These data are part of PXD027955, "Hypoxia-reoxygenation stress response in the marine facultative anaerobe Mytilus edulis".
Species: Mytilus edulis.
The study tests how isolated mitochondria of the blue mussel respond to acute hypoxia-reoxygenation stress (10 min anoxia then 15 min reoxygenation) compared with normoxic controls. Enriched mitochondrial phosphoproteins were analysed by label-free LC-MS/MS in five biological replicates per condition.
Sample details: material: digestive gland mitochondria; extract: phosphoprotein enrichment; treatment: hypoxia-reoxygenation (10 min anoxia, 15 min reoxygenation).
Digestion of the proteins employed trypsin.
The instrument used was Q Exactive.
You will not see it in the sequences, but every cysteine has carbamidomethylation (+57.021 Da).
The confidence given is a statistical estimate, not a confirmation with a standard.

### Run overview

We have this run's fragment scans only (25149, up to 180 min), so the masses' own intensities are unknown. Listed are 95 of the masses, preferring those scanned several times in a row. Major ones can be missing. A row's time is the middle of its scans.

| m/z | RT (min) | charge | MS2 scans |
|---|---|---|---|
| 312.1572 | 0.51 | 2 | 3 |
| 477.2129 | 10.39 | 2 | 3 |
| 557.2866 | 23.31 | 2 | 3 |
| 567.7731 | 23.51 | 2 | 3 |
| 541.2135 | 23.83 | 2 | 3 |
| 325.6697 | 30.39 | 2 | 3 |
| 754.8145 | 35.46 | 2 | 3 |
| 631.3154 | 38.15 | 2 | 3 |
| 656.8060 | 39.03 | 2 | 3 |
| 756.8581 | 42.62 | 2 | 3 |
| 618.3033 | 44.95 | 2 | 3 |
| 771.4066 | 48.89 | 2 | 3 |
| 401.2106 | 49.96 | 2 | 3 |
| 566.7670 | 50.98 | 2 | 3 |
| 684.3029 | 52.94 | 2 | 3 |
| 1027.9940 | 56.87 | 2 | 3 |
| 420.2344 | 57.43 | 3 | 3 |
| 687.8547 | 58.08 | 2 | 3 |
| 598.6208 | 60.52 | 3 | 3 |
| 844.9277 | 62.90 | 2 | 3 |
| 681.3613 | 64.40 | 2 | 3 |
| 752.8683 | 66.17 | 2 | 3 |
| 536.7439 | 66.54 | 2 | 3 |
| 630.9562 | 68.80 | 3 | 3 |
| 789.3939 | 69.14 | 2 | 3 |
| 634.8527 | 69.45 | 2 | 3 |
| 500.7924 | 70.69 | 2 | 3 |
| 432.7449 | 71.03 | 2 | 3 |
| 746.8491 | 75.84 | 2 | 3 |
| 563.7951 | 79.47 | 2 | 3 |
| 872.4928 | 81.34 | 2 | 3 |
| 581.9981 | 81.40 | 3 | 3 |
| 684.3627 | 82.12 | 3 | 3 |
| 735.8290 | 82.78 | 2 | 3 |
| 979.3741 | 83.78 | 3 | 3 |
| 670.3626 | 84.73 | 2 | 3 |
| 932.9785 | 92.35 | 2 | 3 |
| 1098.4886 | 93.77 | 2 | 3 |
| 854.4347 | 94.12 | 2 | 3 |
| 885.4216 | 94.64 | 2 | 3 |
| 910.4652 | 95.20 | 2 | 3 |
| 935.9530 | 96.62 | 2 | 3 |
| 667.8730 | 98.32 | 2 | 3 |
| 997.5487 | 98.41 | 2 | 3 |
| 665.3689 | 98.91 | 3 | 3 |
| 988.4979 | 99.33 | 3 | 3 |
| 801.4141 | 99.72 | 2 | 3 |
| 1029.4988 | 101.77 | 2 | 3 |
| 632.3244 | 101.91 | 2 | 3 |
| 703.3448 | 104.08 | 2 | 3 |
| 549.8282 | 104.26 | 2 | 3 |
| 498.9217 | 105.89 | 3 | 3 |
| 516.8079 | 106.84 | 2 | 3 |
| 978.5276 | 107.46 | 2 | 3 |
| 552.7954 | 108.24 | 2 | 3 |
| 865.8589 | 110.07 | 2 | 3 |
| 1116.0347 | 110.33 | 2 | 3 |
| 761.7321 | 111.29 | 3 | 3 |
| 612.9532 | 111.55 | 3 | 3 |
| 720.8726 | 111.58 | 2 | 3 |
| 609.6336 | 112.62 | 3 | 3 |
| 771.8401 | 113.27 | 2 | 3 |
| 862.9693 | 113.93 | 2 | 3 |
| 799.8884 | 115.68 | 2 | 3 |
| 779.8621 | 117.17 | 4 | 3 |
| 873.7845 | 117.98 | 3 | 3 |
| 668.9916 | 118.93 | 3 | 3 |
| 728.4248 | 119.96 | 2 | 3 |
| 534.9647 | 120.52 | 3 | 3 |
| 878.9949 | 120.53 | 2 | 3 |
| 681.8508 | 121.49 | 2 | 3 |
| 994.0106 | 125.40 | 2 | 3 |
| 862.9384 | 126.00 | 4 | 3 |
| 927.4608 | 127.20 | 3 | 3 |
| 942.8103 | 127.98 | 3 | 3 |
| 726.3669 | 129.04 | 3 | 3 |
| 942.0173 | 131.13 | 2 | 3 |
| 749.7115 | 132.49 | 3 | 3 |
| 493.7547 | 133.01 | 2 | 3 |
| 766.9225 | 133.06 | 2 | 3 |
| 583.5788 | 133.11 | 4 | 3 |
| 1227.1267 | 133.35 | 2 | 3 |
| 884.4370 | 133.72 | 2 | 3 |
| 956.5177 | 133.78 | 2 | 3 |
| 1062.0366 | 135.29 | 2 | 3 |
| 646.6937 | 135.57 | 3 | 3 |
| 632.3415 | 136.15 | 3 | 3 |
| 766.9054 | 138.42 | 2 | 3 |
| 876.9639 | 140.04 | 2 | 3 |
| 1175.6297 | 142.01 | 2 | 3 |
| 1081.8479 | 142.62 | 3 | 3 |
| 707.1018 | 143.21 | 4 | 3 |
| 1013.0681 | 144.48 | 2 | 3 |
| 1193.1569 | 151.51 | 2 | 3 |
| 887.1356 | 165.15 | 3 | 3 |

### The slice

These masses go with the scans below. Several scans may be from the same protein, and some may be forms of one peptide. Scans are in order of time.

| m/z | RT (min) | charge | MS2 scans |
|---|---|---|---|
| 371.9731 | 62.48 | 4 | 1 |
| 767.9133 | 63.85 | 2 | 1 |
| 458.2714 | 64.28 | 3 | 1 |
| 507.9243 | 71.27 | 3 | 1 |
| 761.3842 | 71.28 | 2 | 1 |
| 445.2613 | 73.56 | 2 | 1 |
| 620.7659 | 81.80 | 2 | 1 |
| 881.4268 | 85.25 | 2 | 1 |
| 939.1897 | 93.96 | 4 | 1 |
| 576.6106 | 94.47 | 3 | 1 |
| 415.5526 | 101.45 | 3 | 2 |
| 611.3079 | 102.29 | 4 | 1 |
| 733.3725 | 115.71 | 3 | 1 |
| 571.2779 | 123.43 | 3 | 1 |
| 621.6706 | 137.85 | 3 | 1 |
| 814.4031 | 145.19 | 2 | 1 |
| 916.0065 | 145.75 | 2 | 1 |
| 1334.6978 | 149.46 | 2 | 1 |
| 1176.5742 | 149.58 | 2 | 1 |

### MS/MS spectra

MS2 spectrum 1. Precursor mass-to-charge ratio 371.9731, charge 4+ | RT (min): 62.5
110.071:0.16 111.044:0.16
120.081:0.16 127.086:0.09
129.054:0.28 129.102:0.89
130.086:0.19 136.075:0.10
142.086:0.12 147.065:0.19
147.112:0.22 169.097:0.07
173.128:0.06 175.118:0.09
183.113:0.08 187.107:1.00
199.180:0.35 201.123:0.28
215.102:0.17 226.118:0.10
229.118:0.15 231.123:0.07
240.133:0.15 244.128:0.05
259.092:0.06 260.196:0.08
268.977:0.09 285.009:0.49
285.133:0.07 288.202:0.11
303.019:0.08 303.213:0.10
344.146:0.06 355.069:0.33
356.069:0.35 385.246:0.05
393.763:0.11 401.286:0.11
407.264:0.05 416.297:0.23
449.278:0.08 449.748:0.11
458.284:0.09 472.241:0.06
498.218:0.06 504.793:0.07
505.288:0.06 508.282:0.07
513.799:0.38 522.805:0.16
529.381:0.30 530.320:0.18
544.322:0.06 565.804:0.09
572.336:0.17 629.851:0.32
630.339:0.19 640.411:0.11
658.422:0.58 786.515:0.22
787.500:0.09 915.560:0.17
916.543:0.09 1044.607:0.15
Best match: LIDVEEKEILRK [confident, 99%]
From: FLOT (MEDL_48705, A0A8S3TR37)
Explained peaks: 147.112 is y1, 303.213 is y2, 416.297 is y3, 529.381 is y4, 658.422 is y5, 786.515 is y6, 393.763 is y6(2+), 915.560 is y7, 458.284 is y7(2+), 1044.607 is y8, 522.805 is y8(2+), 572.336 is y9(2+), 629.851 is y10(2+), 129.102 is y1-H2O, 130.086 is y1-NH3, 640.411 is y5-H2O, 385.246 is y6-NH3(2+), 449.278 is y7-H2O(2+), 513.799 is y8-H2O(2+), 199.180 is a2, 344.146 is internal DVE

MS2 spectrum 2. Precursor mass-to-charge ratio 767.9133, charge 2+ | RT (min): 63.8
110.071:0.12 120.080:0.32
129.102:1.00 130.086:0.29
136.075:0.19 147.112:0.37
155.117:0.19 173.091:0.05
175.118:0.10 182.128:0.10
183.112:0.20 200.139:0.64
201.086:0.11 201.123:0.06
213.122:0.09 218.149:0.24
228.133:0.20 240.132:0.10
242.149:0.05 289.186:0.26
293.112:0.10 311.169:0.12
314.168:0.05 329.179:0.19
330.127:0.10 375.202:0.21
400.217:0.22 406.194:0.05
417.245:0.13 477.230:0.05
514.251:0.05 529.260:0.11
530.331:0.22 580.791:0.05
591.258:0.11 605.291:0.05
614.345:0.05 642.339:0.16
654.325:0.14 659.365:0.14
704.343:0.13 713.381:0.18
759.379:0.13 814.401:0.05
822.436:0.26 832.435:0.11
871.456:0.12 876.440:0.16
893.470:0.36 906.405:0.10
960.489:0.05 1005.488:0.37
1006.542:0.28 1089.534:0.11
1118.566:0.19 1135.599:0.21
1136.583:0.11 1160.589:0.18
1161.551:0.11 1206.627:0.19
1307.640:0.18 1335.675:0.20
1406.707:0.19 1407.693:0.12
Best match: KAEAELAYELQAAK [fairly confident, 90%]
From: FLOT (MEDL_48705, A0A8S3TR37)
Explained peaks: 147.112 is y1, 218.149 is y2, 289.186 is y3, 417.245 is y4, 530.331 is y5, 659.365 is y6, 822.436 is y7, 893.470 is y8, 1006.542 is y9, 1135.599 is y10, 1206.627 is y11, 1335.675 is y12, 1406.707 is y13, 200.139 is b2, 329.179 is b3, 400.217 is b4, 529.260 is b5, 642.339 is b6, 713.381 is b7, 876.440 is b8, 1005.488 is b9, 1118.566 is b10, 129.102 is y1-H2O, 130.086 is y1-NH3, 201.123 is y2-NH3, 182.128 is b2-H2O, 183.112 is b2-NH3, 311.169 is b3-H2O, 614.345 is a6, 173.091 is internal AE-CO, 201.086 is internal AE, 242.149 is internal LQ, 293.112 is internal YE, 314.168 is internal AEL, 330.127 is internal EAE, 406.194 is internal YEL, 477.230 is internal ELAY, 136.075 is imm(Y)

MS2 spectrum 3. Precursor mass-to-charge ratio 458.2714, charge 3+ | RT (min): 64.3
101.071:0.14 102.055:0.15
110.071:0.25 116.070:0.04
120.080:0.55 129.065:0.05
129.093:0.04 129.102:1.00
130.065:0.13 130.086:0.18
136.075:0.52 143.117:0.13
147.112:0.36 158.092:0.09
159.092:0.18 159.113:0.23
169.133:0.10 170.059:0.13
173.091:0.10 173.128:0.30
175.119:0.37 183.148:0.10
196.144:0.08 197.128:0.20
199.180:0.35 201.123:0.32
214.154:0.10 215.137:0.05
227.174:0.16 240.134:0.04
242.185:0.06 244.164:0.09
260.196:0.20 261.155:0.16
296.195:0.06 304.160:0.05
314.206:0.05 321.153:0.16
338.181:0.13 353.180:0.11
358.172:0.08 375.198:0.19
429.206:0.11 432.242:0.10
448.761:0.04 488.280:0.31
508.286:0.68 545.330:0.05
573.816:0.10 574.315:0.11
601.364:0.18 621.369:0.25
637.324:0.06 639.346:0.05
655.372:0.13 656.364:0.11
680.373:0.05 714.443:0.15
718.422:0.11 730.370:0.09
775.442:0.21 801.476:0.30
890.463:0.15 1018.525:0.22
Best match: IIKQDGPLGLYR [confident, 99%]
From: SLC25A23S (MEDL_18831, A0A8S3RCR9)
Explained peaks: 175.119 is y1, 338.181 is y2, 508.286 is y4, 621.369 is y5, 718.422 is y6, 775.442 is y7, 890.463 is y8, 1018.525 is y9, 573.816 is y10(2+), 227.174 is b2, 655.372 is b6, 158.092 is y1-NH3, 321.153 is y2-NH3, 169.133 is b3-H2O(2+), 199.180 is a2, 429.206 is internal KQDG, 101.071 is imm(Q), 136.075 is imm(Y), 574.315 is y10(2+) iso1

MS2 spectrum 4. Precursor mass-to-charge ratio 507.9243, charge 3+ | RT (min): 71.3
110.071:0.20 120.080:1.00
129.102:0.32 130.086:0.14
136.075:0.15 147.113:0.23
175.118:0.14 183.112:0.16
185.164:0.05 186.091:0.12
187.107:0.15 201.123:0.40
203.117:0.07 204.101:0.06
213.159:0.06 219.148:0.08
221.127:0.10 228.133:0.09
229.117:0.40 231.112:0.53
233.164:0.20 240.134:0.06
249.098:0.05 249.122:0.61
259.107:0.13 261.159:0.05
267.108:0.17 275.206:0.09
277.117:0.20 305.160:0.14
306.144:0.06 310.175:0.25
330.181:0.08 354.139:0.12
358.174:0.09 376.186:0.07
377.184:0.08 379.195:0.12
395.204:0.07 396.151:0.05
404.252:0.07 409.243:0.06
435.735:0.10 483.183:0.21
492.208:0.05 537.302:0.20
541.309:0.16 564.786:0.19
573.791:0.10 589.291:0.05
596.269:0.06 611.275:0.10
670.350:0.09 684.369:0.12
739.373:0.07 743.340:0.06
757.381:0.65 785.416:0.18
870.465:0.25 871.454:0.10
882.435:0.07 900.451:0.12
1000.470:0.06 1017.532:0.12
Best match: EFVEFISEHEKK [confident, 99%]
From: SLC25A23S (MEDL_18831, A0A8S3RCR9)
Explained peaks: 147.113 is y1, 275.206 is y2, 404.252 is y3, 541.309 is y4, 670.350 is y5, 757.381 is y6, 379.195 is y6(2+), 870.465 is y7, 435.735 is y7(2+), 1017.532 is y8, 573.791 is y9(2+), 277.117 is b2, 376.186 is b3, 129.102 is y1-H2O, 130.086 is y1-NH3, 739.373 is y6-H2O, 564.786 is y9-H2O(2+), 259.107 is b2-H2O, 358.174 is b3-H2O, 249.122 is a2, 183.112 is internal IS-H2O, 201.123 is internal IS, 229.117 is internal VE, 233.164 is internal FI-CO, 249.098 is internal EH-H2O, 261.159 is internal FI, 267.108 is internal EH, 354.139 is internal SEH, 395.204 is internal HEK, 396.151 is internal EHE, 483.183 is internal SEHE, 110.071 is imm(H), 120.080 is imm(F)

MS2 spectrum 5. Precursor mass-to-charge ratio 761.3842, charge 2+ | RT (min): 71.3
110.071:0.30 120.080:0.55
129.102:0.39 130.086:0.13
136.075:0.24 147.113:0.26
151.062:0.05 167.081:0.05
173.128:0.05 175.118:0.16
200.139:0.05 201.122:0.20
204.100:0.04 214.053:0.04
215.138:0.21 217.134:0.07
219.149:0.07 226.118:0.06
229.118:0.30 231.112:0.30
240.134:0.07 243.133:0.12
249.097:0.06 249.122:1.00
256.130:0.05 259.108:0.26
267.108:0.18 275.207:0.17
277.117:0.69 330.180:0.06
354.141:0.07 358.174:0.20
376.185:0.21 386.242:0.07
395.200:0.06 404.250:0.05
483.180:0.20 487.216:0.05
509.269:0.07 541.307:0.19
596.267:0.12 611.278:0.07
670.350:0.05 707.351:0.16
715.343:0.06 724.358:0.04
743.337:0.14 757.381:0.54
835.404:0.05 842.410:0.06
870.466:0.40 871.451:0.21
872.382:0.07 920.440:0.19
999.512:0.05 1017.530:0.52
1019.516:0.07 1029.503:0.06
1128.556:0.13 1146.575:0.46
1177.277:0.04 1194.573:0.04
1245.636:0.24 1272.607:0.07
Same neutral mass as scan 4, at another charge and at about the same time. Recurring here: scan 4's y1, y2, y3, y4, y5, y6, y7 and y8.
Best match: EFVEFISEHEKK [confident, 99%]
From: SLC25A23S (MEDL_18831, A0A8S3RCR9)
Explained peaks: 147.113 is y1, 275.207 is y2, 404.250 is y3, 541.307 is y4, 670.350 is y5, 757.381 is y6, 870.466 is y7, 1017.530 is y8, 509.269 is y8(2+), 1146.575 is y9, 1245.636 is y10, 277.117 is b2, 376.185 is b3, 129.102 is y1-H2O, 130.086 is y1-NH3, 386.242 is y3-H2O, 999.512 is y8-H2O, 1128.556 is y9-H2O, 259.108 is b2-H2O, 358.174 is b3-H2O, 487.216 is b4-H2O, 249.122 is a2, 173.128 is internal IS-CO, 201.122 is internal IS, 229.118 is internal VE, 249.097 is internal EH-H2O, 267.108 is internal EH, 354.141 is internal SEH, 395.200 is internal HEK, 483.180 is internal SEHE, 110.071 is imm(H), 120.080 is imm(F)

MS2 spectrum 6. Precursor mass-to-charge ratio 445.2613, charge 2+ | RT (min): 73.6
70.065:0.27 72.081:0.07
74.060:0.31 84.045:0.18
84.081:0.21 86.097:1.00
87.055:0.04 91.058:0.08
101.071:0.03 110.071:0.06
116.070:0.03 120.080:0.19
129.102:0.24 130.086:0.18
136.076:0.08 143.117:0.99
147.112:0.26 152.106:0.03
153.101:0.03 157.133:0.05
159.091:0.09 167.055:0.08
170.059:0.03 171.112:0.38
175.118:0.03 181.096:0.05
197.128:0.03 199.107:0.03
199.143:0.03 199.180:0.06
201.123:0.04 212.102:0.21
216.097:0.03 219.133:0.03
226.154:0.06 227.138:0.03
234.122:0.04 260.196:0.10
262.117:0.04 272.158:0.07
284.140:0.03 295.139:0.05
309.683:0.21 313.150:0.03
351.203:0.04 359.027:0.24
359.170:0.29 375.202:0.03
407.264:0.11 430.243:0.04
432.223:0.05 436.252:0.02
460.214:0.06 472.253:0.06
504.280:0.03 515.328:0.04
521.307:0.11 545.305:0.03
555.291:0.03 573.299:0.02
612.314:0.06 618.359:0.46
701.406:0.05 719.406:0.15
Best match: GLTPNFLK [confident, 99%]
From: SLC25A23S (MEDL_18831, A0A8S3RCR9)
Explained peaks: 147.112 is y1, 260.196 is y2, 407.264 is y3, 521.307 is y4, 618.359 is y5, 309.683 is y5(2+), 719.406 is y6, 171.112 is b2, 272.158 is b3, 129.102 is y1-H2O, 130.086 is y1-NH3, 504.280 is y4-NH3, 153.101 is b2-H2O, 351.203 is b4-H2O, 612.314 is b6-H2O, 143.117 is a2, 436.252 is parent-H2O(2+), 181.096 is internal TP-H2O, 199.107 is internal TP, 212.102 is internal PN, 234.122 is internal NF-CO, 262.117 is internal NF, 295.139 is internal TPN-H2O, 313.150 is internal TPN, 359.170 is internal PNF, 375.202 is internal NFL, 460.214 is internal TPNF, 472.253 is internal PNFL, 70.065 is imm(P), 74.060 is imm(T), 84.081 is imm(K-NH3), 86.097 is imm(L/I), 87.055 is imm(N), 120.080 is imm(F)

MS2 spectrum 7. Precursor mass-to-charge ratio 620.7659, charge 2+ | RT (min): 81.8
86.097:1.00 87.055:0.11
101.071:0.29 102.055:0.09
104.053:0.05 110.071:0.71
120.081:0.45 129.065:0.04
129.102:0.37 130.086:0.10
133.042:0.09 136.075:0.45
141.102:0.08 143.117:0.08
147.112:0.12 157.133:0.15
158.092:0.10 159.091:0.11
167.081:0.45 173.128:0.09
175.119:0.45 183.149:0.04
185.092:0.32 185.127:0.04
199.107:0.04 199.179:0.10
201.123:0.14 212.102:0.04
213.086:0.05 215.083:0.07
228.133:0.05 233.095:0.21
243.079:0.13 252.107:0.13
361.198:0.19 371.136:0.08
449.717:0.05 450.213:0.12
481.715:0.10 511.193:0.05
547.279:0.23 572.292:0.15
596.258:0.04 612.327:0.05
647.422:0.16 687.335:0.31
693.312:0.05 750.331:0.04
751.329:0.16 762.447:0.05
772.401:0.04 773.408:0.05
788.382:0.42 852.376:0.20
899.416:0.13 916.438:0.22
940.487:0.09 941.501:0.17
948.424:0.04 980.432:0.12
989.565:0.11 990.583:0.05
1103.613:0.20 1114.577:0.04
Best match: EMQTGM[Oxidation]WWR [confident, 99%]
From: SLC25A23S (MEDL_18831, A0A8S3RCR9)
Explained peaks: 175.119 is y1, 361.198 is y2, 547.279 is y3, 751.329 is y5, 852.376 is y6, 980.432 is y7, 158.092 is y1-NH3, 687.335 is y5-CH4SO, 788.382 is y6-CH4SO, 916.438 is y7-CH4SO, 481.715 is y7-H2O(2+), 243.079 is b2-H2O, 371.136 is b3-H2O, 102.055 is a1, 233.095 is a2, 101.071 is imm(Q), 104.053 is imm(M), 159.091 is imm(W)

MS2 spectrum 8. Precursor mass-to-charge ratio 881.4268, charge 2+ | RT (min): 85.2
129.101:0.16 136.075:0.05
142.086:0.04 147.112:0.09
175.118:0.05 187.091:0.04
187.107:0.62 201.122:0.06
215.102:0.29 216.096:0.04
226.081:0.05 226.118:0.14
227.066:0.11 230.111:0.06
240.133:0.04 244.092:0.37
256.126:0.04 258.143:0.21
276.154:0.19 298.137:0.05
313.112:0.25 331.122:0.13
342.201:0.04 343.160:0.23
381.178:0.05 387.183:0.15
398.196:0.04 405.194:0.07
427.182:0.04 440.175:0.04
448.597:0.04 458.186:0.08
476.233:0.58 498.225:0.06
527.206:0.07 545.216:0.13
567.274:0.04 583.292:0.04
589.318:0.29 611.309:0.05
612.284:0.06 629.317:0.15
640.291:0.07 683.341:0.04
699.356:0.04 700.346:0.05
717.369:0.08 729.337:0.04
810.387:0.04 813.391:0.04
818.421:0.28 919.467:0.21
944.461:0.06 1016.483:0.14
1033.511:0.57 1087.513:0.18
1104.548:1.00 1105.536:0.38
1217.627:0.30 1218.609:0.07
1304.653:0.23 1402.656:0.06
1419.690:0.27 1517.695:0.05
Best match: DVQDSLANTTQIAEEK [confident, 99%]
From: ABCB10 (MEDL_57442, A0A8S3UIP7)
Explained peaks: 147.112 is y1, 276.154 is y2, 405.194 is y3, 476.233 is y4, 589.318 is y5, 717.369 is y6, 818.421 is y7, 919.467 is y8, 1033.511 is y9, 1104.548 is y10, 1217.627 is y11, 1304.653 is y12, 1419.690 is y13, 215.102 is b2, 343.160 is b3, 458.186 is b4, 545.216 is b5, 729.337 is b7, 129.101 is y1-H2O, 258.143 is y2-H2O, 387.183 is y3-H2O, 700.346 is y6-NH3, 1016.483 is y9-NH3, 1087.513 is y10-NH3, 1402.656 is y13-NH3, 440.175 is b4-H2O, 527.206 is b5-H2O, 640.291 is b6-H2O, 187.107 is a2, 201.122 is internal SL, 216.096 is internal NT, 230.111 is internal TQ, 244.092 is internal QD, 313.112 is internal QDS-H2O, 331.122 is internal QDS

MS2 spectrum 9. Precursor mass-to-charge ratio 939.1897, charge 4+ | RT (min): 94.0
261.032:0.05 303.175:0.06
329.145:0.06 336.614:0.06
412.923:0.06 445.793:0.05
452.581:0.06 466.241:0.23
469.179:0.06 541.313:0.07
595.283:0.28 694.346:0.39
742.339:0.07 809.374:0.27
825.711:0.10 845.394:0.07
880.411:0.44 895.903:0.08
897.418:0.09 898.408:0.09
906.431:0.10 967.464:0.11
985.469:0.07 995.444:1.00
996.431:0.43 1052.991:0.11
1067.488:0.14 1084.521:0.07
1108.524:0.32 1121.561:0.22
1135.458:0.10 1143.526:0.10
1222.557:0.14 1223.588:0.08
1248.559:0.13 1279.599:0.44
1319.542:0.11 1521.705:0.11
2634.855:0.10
Best match: none found

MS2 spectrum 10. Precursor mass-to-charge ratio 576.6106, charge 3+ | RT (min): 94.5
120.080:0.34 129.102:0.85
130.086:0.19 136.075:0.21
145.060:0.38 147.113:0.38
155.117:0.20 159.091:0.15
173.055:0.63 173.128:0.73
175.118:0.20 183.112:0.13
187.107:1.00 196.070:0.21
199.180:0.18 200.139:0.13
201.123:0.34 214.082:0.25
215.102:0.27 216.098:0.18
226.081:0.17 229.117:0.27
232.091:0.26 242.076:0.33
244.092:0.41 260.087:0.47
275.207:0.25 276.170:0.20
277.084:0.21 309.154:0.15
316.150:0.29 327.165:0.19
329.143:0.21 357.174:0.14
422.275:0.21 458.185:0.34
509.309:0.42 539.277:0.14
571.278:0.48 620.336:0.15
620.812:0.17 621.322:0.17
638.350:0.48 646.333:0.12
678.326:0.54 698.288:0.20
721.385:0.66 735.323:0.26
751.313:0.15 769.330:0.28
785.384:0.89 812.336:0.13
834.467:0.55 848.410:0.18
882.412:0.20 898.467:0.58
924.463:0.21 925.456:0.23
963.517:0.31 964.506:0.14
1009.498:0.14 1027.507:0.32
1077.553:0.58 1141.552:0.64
Best match: DGSIDVNEIM[Oxidation]ESFKK [confident, 99%]
From: SLC25A23S (MEDL_18831, A0A8S3RCR9)
Explained peaks: 147.113 is y1, 275.207 is y2, 422.275 is y3, 509.309 is y4, 638.350 is y5, 785.384 is y6, 898.467 is y7, 1027.507 is y8, 1141.552 is y9, 571.278 is y9(2+), 620.812 is y10(2+), 678.326 is y11(2+), 173.055 is b2, 260.087 is b3, 129.102 is y1-H2O, 130.086 is y1-NH3, 620.336 is y5-H2O, 621.322 is y5-NH3, 721.385 is y6-CH4SO, 834.467 is y7-CH4SO, 963.517 is y8-CH4SO, 1009.498 is y8-H2O, 1077.553 is y9-CH4SO, 539.277 is y9-CH4SO(2+), 242.076 is b3-H2O, 812.336 is b8-H2O, 145.060 is a2, 232.091 is a3, 173.128 is internal SI-CO, 183.112 is internal SI-H2O, 187.107 is internal DV-CO, 201.123 is internal SI, 215.102 is internal DV, 216.098 is internal NE-CO, 226.081 is internal NE-H2O, 229.117 is internal ID, 244.092 is internal NE, 276.170 is internal FK, 277.084 is internal M[Oxidation]E, 316.150 is internal SID, 329.143 is internal DVN, 357.174 is internal NEI, 458.185 is internal DVNE, 120.080 is imm(F)

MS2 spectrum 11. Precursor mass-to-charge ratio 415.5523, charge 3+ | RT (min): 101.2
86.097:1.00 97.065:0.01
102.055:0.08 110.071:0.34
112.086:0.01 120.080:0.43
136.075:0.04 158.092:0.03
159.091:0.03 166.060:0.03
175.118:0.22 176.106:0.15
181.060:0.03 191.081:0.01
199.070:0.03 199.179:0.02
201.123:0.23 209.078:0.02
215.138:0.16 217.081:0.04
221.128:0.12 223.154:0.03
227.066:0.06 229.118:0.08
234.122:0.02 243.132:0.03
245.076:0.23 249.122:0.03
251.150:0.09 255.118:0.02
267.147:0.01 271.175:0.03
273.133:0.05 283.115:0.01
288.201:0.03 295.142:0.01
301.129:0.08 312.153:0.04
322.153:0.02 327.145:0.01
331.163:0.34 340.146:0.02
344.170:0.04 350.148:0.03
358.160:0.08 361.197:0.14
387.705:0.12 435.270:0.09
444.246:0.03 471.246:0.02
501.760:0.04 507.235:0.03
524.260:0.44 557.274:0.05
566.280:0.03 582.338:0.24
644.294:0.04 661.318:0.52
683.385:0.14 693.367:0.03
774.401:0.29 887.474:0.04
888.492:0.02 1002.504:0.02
Best match: LEDILHYWR [confident, 99%]
From: SLC25A23S (MEDL_18831, A0A8S3RCR9)
Explained peaks: 175.118 is y1, 361.197 is y2, 524.260 is y3, 661.318 is y4, 331.163 is y4(2+), 774.401 is y5, 387.705 is y5(2+), 444.246 is y6(2+), 1002.504 is y7, 501.760 is y7(2+), 566.280 is y8(2+), 243.132 is b2, 358.160 is b3, 471.246 is b4, 158.092 is y1-NH3, 344.170 is y2-NH3, 507.235 is y3-NH3, 644.294 is y4-NH3, 557.274 is y8-H2O(2+), 340.146 is b3-H2O, 215.138 is a2, 201.123 is internal DI-CO, 217.081 is internal ED-CO, 223.154 is internal LH-CO, 227.066 is internal ED-H2O, 229.118 is internal DI, 245.076 is internal ED, 251.150 is internal LH, 273.133 is internal HY-CO, 301.129 is internal HY, 322.153 is internal YW-CO, 350.148 is internal YW, 86.097 is imm(L/I), 102.055 is imm(E), 110.071 is imm(H), 112.086 is imm(R-NH3), 136.075 is imm(Y), 159.091 is imm(W)

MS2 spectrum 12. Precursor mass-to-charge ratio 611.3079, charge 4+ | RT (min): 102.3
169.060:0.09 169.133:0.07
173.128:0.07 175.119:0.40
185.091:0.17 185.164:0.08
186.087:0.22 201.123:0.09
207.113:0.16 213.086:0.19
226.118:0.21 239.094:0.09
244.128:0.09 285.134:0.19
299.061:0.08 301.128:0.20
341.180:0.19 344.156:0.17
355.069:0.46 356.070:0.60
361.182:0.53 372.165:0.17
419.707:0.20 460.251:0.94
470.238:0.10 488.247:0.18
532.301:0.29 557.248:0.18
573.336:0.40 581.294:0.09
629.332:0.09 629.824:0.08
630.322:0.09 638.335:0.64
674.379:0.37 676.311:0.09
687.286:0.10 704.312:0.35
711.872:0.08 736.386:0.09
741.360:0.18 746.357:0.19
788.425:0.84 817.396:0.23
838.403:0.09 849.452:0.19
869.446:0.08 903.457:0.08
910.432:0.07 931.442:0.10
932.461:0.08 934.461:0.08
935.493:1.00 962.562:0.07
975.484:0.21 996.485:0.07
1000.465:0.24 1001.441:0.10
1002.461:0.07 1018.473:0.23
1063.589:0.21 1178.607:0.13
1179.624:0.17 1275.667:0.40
Best match: ANAYHFINSFPDKFNTLVGER isolated at M+2 [confident, 99%]
From: ABCB10 (MEDL_57442, A0A8S3UIP7)
Explained peaks: 175.119 is y1, 361.182 is y3, 460.251 is y4, 573.336 is y5, 674.379 is y6, 788.425 is y7, 935.493 is y8, 1063.589 is y9, 532.301 is y9(2+), 1178.607 is y10, 1275.667 is y11, 638.335 is y11(2+), 711.872 is y12(2+), 186.087 is b2, 557.248 is b5, 704.312 is b6, 817.396 is b7, 931.442 is b8, 1018.473 is b9, 344.156 is y3-NH3, 581.294 is y10-NH3(2+), 629.332 is y11-H2O(2+), 629.824 is y11-NH3(2+), 169.060 is b2-NH3, 687.286 is b6-NH3, 1000.465 is b9-H2O, 1001.441 is b9-NH3, 185.091 is internal PD-CO, 213.086 is internal PD, 244.128 is internal DK, 285.134 is internal HF, 301.128 is internal YH, 341.180 is internal PDK, 372.165 is internal AYH, 488.247 is internal FPDK, 630.322 is y11-NH3(2+) iso1

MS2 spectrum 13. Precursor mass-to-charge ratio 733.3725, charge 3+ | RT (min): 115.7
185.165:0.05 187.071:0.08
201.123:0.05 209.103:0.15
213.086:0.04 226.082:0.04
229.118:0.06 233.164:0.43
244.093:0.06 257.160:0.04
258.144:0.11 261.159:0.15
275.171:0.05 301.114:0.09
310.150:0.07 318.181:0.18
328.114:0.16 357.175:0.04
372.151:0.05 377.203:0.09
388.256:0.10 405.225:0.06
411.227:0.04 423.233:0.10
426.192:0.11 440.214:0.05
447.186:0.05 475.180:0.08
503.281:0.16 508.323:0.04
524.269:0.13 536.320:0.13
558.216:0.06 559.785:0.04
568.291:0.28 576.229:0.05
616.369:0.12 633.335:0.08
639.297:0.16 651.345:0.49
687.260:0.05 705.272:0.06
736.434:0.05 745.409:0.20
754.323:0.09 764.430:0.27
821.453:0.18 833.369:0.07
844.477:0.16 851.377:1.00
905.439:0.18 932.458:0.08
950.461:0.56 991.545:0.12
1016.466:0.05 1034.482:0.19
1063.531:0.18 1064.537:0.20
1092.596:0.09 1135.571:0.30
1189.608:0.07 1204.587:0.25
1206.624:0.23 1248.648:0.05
Best match: HATIIDIGENAIVPDDFTEK [confident, 99%]
From: SLC25A23S (MEDL_18831, A0A8S3RCR9)
Explained peaks: 377.203 is y3, 524.269 is y4, 639.297 is y5, 754.323 is y6, 851.377 is y7, 426.192 is y7(2+), 1063.531 is y9, 209.103 is b2, 310.150 is b3, 423.233 is b4, 536.320 is b5, 651.345 is b6, 764.430 is b7, 821.453 is b8, 411.227 is b8(2+), 1064.537 is b10, 1135.571 is b11, 568.291 is b11(2+), 1248.648 is b12, 258.144 is y2-H2O, 833.369 is y7-H2O, 405.225 is b4-H2O, 633.335 is b6-H2O, 508.323 is a5, 736.434 is a7, 187.071 is internal GE, 201.123 is internal ID-CO, 213.086 is internal PD, 226.082 is internal EN-H2O, 229.118 is internal ID, 244.093 is internal EN, 301.114 is internal GEN, 328.114 is internal PDD, 372.151 is internal GENA, 475.180 is internal PDDF, 576.229 is internal PDDFT, 705.272 is internal PDDFTE

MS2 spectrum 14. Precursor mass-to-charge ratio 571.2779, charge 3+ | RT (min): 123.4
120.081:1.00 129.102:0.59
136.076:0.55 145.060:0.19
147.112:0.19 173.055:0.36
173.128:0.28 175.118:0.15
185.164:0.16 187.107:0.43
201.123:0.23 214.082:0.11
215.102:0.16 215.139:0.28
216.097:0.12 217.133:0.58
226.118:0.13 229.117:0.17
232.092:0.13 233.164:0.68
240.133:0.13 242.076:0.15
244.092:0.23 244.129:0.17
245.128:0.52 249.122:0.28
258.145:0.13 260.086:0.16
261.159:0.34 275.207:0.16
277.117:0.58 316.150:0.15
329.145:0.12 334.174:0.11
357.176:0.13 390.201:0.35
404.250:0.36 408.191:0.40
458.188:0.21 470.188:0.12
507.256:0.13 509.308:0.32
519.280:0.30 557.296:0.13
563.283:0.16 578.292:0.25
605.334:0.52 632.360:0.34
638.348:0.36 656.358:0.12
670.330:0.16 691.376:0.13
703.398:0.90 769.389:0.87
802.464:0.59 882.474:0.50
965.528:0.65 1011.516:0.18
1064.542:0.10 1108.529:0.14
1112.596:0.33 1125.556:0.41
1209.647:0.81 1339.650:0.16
Compared with scan 10, the neutral mass is about 16.00 Da lighter. Shared peaks include that scan's b2, b3, y1, y2, y4 and y5. Shifted by that mass, divided by the ion's charge: scan 10's y6 to 769.389, y7 to 882.474, y8 to 1011.516, y9 to 1125.556, y9(2+) to 563.283.
Best match: DGSIDVNEIMESFKK [confident, 99%]
From: SLC25A23S (MEDL_18831, A0A8S3RCR9)
Explained peaks: 147.112 is y1, 275.207 is y2, 509.308 is y4, 638.348 is y5, 769.389 is y6, 882.474 is y7, 1011.516 is y8, 1125.556 is y9, 563.283 is y9(2+), 1339.650 is y11, 670.330 is y11(2+), 173.055 is b2, 260.086 is b3, 129.102 is y1-H2O, 1108.529 is y9-NH3, 242.076 is b3-H2O, 470.188 is b5-H2O, 145.060 is a2, 232.092 is a3, 240.133 is internal GSI-H2O, 258.145 is internal GSI, 316.150 is internal SID, 329.145 is internal DVN, 357.176 is internal NEI, 458.188 is internal DVNE, 120.081 is imm(F)
Apparently also in the isolation window: IFEIPFYVAIDKEK, 3+, precursor 571.32. Ions: 261.159 is b2, 390.201 is b3, 404.250 is y3, 519.280 is y4, 632.360 is y5, 703.398 is y6, 802.464 is y7, 965.528 is y8, 1112.596 is y9, 1209.647 is y10

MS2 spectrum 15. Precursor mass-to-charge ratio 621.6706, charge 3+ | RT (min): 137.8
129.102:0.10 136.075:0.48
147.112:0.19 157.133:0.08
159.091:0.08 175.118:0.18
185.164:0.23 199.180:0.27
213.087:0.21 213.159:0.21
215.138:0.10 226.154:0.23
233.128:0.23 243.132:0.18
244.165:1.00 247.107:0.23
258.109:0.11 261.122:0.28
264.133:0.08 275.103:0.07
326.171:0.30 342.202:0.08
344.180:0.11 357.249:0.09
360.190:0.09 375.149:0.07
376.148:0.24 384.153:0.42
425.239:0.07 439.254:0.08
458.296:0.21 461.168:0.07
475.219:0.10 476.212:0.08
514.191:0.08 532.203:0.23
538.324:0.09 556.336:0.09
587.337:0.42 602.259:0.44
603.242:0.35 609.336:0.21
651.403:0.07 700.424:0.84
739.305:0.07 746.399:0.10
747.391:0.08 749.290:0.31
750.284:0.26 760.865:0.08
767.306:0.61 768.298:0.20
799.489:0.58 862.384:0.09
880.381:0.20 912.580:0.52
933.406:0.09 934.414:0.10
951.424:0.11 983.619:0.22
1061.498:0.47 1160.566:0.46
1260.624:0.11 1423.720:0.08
Best match: QYGEAAMLSLVLETLPK [confident, 99%]
From: FLOT (MEDL_48705, A0A8S3TR37)
Explained peaks: 147.112 is y1, 244.165 is y2, 357.249 is y3, 458.296 is y4, 587.337 is y5, 700.424 is y6, 799.489 is y7, 912.580 is y8, 951.424 is b9, 129.102 is y1-H2O, 226.154 is y2-H2O, 342.202 is y6-NH3(2+), 275.103 is b2-NH3, 461.168 is b4-NH3, 532.203 is b5-NH3, 602.259 is b6-H2O, 603.242 is b6-NH3, 933.406 is b9-H2O, 264.133 is a2, 185.164 is internal LV-CO, 213.159 is internal LV, 215.138 is internal TL, 243.132 is internal LE, 258.109 is internal GEA, 326.171 is internal LET-H2O, 344.180 is internal LET, 136.075 is imm(Y), 934.414 is b9-H2O iso1
Apparently also in the isolation window: ILDPYVVGEEHYTVAR, 3+, precursor 620.99. Ions: 175.118 is y1, 439.254 is b4, 609.336 is y5, 1061.498 is y9, 1160.566 is y10

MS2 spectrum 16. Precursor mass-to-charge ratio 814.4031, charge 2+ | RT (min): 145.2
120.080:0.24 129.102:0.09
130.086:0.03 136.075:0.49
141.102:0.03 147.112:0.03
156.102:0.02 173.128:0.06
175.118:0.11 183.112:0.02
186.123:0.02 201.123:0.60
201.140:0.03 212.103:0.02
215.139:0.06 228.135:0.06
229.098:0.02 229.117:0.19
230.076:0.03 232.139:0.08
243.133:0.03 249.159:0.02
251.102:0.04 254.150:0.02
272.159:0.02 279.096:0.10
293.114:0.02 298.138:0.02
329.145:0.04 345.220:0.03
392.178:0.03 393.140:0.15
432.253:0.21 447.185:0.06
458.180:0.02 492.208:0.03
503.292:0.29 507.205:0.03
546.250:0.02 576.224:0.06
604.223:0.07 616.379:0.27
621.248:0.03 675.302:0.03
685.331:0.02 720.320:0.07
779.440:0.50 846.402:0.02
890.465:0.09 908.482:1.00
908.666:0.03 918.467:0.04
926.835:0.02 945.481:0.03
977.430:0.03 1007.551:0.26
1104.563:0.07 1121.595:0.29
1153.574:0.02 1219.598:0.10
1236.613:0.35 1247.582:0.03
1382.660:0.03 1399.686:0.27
Best match: DIYDNVEYLASLGR [confident, 99%]
From: FLOT (MEDL_48705, A0A8S3TR37)
Explained peaks: 175.118 is y1, 232.139 is y2, 345.220 is y3, 432.253 is y4, 503.292 is y5, 616.379 is y6, 779.440 is y7, 908.482 is y8, 1007.551 is y9, 1121.595 is y10, 1236.613 is y11, 1399.686 is y12, 229.117 is b2, 392.178 is b3, 507.205 is b4, 621.248 is b5, 720.320 is b6, 890.465 is y8-H2O, 1104.563 is y10-NH3, 1219.598 is y11-NH3, 1382.660 is y12-NH3, 604.223 is b5-NH3, 201.123 is a2, 230.076 is internal DN, 251.102 is internal YD-CO, 254.150 is internal LAS-H2O, 272.159 is internal LAS, 279.096 is internal YD, 293.114 is internal EY, 329.145 is internal DNV, 393.140 is internal YDN, 492.208 is internal YDNV, 136.075 is imm(Y)

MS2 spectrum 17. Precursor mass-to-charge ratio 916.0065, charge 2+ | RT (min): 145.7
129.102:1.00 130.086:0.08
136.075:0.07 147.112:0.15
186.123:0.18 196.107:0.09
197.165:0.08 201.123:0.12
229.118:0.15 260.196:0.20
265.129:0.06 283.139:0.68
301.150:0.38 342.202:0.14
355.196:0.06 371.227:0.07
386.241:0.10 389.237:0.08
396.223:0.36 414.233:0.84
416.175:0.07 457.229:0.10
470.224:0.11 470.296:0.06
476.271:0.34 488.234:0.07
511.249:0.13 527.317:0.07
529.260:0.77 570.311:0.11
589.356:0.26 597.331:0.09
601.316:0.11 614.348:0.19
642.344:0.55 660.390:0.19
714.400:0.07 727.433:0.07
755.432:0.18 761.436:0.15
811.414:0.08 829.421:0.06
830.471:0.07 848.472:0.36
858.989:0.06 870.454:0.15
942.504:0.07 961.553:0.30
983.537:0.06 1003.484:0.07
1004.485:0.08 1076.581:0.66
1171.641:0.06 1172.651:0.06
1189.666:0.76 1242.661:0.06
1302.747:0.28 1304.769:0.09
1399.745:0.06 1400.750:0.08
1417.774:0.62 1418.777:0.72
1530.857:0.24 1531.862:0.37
Best match: DGKIDIIDLSTALSELK [confident, 99%]
From: SLC25A23S (MEDL_18831, A0A8S3RCR9)
Explained peaks: 147.112 is y1, 260.196 is y2, 389.237 is y3, 476.271 is y4, 589.356 is y5, 660.390 is y6, 761.436 is y7, 848.472 is y8, 961.553 is y9, 1076.581 is y10, 1189.666 is y11, 1302.747 is y12, 1417.774 is y13, 1530.857 is y14, 301.150 is b3, 414.233 is b4, 529.260 is b5, 642.344 is b6, 755.432 is b7, 870.454 is b8, 983.537 is b9, 1242.661 is b12, 129.102 is y1-H2O, 130.086 is y1-NH3, 371.227 is y3-H2O, 1400.750 is y13-NH3, 283.139 is b3-H2O, 396.223 is b4-H2O, 511.249 is b5-H2O, 386.241 is a4, 614.348 is a6, 727.433 is a7, 186.123 is internal GK, 201.123 is internal LS, 229.118 is internal ID, 342.202 is internal IDI, 457.229 is internal DIID, 470.296 is internal KIDI, 1418.777 is y13 iso1, 1531.862 is y14 iso1

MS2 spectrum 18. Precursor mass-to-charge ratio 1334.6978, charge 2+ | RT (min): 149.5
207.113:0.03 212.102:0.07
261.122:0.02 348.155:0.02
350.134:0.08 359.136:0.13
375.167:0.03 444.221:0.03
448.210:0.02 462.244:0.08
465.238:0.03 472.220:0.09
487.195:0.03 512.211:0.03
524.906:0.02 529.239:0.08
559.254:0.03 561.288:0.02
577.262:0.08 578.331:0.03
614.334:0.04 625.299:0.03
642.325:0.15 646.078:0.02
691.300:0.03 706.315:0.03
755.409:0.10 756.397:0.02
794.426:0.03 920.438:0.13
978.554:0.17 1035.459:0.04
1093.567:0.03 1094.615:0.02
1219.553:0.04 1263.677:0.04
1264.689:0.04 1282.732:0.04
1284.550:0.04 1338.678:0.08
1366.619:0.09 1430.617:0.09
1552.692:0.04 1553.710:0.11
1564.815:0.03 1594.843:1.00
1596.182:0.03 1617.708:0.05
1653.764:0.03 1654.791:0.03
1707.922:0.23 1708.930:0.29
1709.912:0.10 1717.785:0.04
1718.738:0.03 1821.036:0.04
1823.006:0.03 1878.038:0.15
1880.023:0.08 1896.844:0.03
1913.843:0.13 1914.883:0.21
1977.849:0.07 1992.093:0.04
Best match: GYVPNM[Oxidation]LGIIPYAGIDLAIYETLR [fairly confident, 90%]
From: SLC25A23S (MEDL_18831, A0A8S3RCR9)
Explained peaks: 794.426 is y6, 978.554 is y8, 1093.567 is y9, 1263.677 is y11, 1594.843 is y14, 1707.922 is y15, 1821.036 is y16, 1878.038 is y17, 359.136 is internal PNM[Oxidation], 375.167 is internal NM[Oxidation]L, 472.220 is internal PNM[Oxidation]L, 529.239 is internal PNM[Oxidation]LG, 642.325 is internal PNM[Oxidation]LGI, 1264.689 is y11 iso1, 1708.930 is y15 iso1

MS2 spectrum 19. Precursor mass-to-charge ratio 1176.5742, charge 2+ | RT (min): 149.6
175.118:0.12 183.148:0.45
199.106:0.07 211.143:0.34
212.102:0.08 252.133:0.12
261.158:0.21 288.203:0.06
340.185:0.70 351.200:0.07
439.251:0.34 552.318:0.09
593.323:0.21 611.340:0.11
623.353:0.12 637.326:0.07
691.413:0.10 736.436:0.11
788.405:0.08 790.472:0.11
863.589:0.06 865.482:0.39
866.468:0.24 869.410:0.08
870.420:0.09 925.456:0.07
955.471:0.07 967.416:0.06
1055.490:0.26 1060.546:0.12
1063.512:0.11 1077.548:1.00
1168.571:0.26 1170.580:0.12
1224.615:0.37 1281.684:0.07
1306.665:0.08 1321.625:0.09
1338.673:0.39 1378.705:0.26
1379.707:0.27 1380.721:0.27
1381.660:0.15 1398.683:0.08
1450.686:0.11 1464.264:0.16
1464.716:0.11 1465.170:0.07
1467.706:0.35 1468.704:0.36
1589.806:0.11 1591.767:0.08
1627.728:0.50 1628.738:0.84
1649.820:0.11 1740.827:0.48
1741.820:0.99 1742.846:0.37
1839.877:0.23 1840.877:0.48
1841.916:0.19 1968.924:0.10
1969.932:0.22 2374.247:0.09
Best match: ATPIEVLCEN[Deamidated]FPDELATYLR [doubtful, 20%] / ATPIEVLCENFPDELATYLR isolated at M+1 [doubtful, 10%]
The 1 Da shift has two readings: isotope or deamidation.
From: non-specific serine/threonine protein kinase (MEDL_5846, A0A8S3Q2D1), if the peptide is right
Explained peaks (top candidate): 175.118 is y1, 288.203 is y2, 552.318 is y4, 623.353 is y5, 736.436 is y6, 865.482 is y7, 1077.548 is y9, 1224.615 is y10, 1468.704 is y12, 1628.738 is y13, 1741.820 is y14, 1840.877 is y15, 1969.932 is y16, 611.340 is b6, 1060.546 is y9-NH3, 1321.625 is y11-H2O, 1450.686 is y12-H2O, 252.133 is b3-H2O, 593.323 is b6-H2O, 183.148 is internal PI-CO, 199.106 is internal TP, 211.143 is internal PI, 340.185 is internal PIE

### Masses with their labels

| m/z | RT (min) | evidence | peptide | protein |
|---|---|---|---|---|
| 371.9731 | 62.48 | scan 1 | LIDVEEKEILRK | FLOT (A0A8S3TR37) |
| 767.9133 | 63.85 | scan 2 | KAEAELAYELQAAK | FLOT (A0A8S3TR37) |
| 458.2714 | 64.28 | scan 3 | IIKQDGPLGLYR | SLC25A23S (A0A8S3RCR9) |
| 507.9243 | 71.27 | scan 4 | EFVEFISEHEKK | SLC25A23S (A0A8S3RCR9) |
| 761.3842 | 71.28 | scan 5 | EFVEFISEHEKK | SLC25A23S (A0A8S3RCR9) |
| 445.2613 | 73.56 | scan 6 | GLTPNFLK | SLC25A23S (A0A8S3RCR9) |
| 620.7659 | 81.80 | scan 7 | EMQTGM[Oxidation]WWR | SLC25A23S (A0A8S3RCR9) |
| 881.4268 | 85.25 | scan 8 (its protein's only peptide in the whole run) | DVQDSLANTTQIAEEK | ABCB10 (A0A8S3UIP7) (rests on one peptide) |
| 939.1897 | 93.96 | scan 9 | unassigned | - |
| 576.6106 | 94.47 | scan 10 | DGSIDVNEIM[Oxidation]ESFKK | SLC25A23S (A0A8S3RCR9) |
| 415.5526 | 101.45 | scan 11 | LEDILHYWR | SLC25A23S (A0A8S3RCR9) |
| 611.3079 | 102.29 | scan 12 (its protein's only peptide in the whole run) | ANAYHFINSFPDKFNTLVGER isolated at M+2 | ABCB10 (A0A8S3UIP7) (rests on one peptide) |
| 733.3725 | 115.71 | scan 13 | HATIIDIGENAIVPDDFTEK | SLC25A23S (A0A8S3RCR9) |
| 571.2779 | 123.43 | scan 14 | DGSIDVNEIMESFKK | SLC25A23S (A0A8S3RCR9) |
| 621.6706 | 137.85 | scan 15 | QYGEAAMLSLVLETLPK | FLOT (A0A8S3TR37) |
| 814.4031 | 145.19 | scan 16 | DIYDNVEYLASLGR | FLOT (A0A8S3TR37) |
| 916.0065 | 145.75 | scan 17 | DGKIDIIDLSTALSELK | SLC25A23S (A0A8S3RCR9) |
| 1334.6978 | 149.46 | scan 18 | GYVPNM[Oxidation]LGIIPYAGIDLAIYETLR | SLC25A23S (A0A8S3RCR9) |
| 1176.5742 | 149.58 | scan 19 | ATPIEVLCEN[Deamidated]FPDELATYLR (only a guess) | non-specific serine/threonine protein kinase (A0A8S3Q2D1), if the peptide is right |

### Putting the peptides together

- Scans 1, 2, 15 and 16: 4 peptides of FLOT (MEDL_48705, A0A8S3TR37). These scans cover residues 156-169, 234-247, 267-278 and 350-366 of its 424 residues.
- Scans 3, 4, 5, 6, 7, 10, 11, 13, 14, 17 and 18: 9 peptides of SLC25A23S (MEDL_18831, A0A8S3RCR9). These scans cover residues 31-47, 74-85, 98-112, 156-193, 343-366 and 425-444 of its 468 residues.
- Scans 8 and 12: 2 peptides of ABCB10 (MEDL_57442, A0A8S3UIP7). These scans cover residues 211-226 and 478-498 of its 610 residues.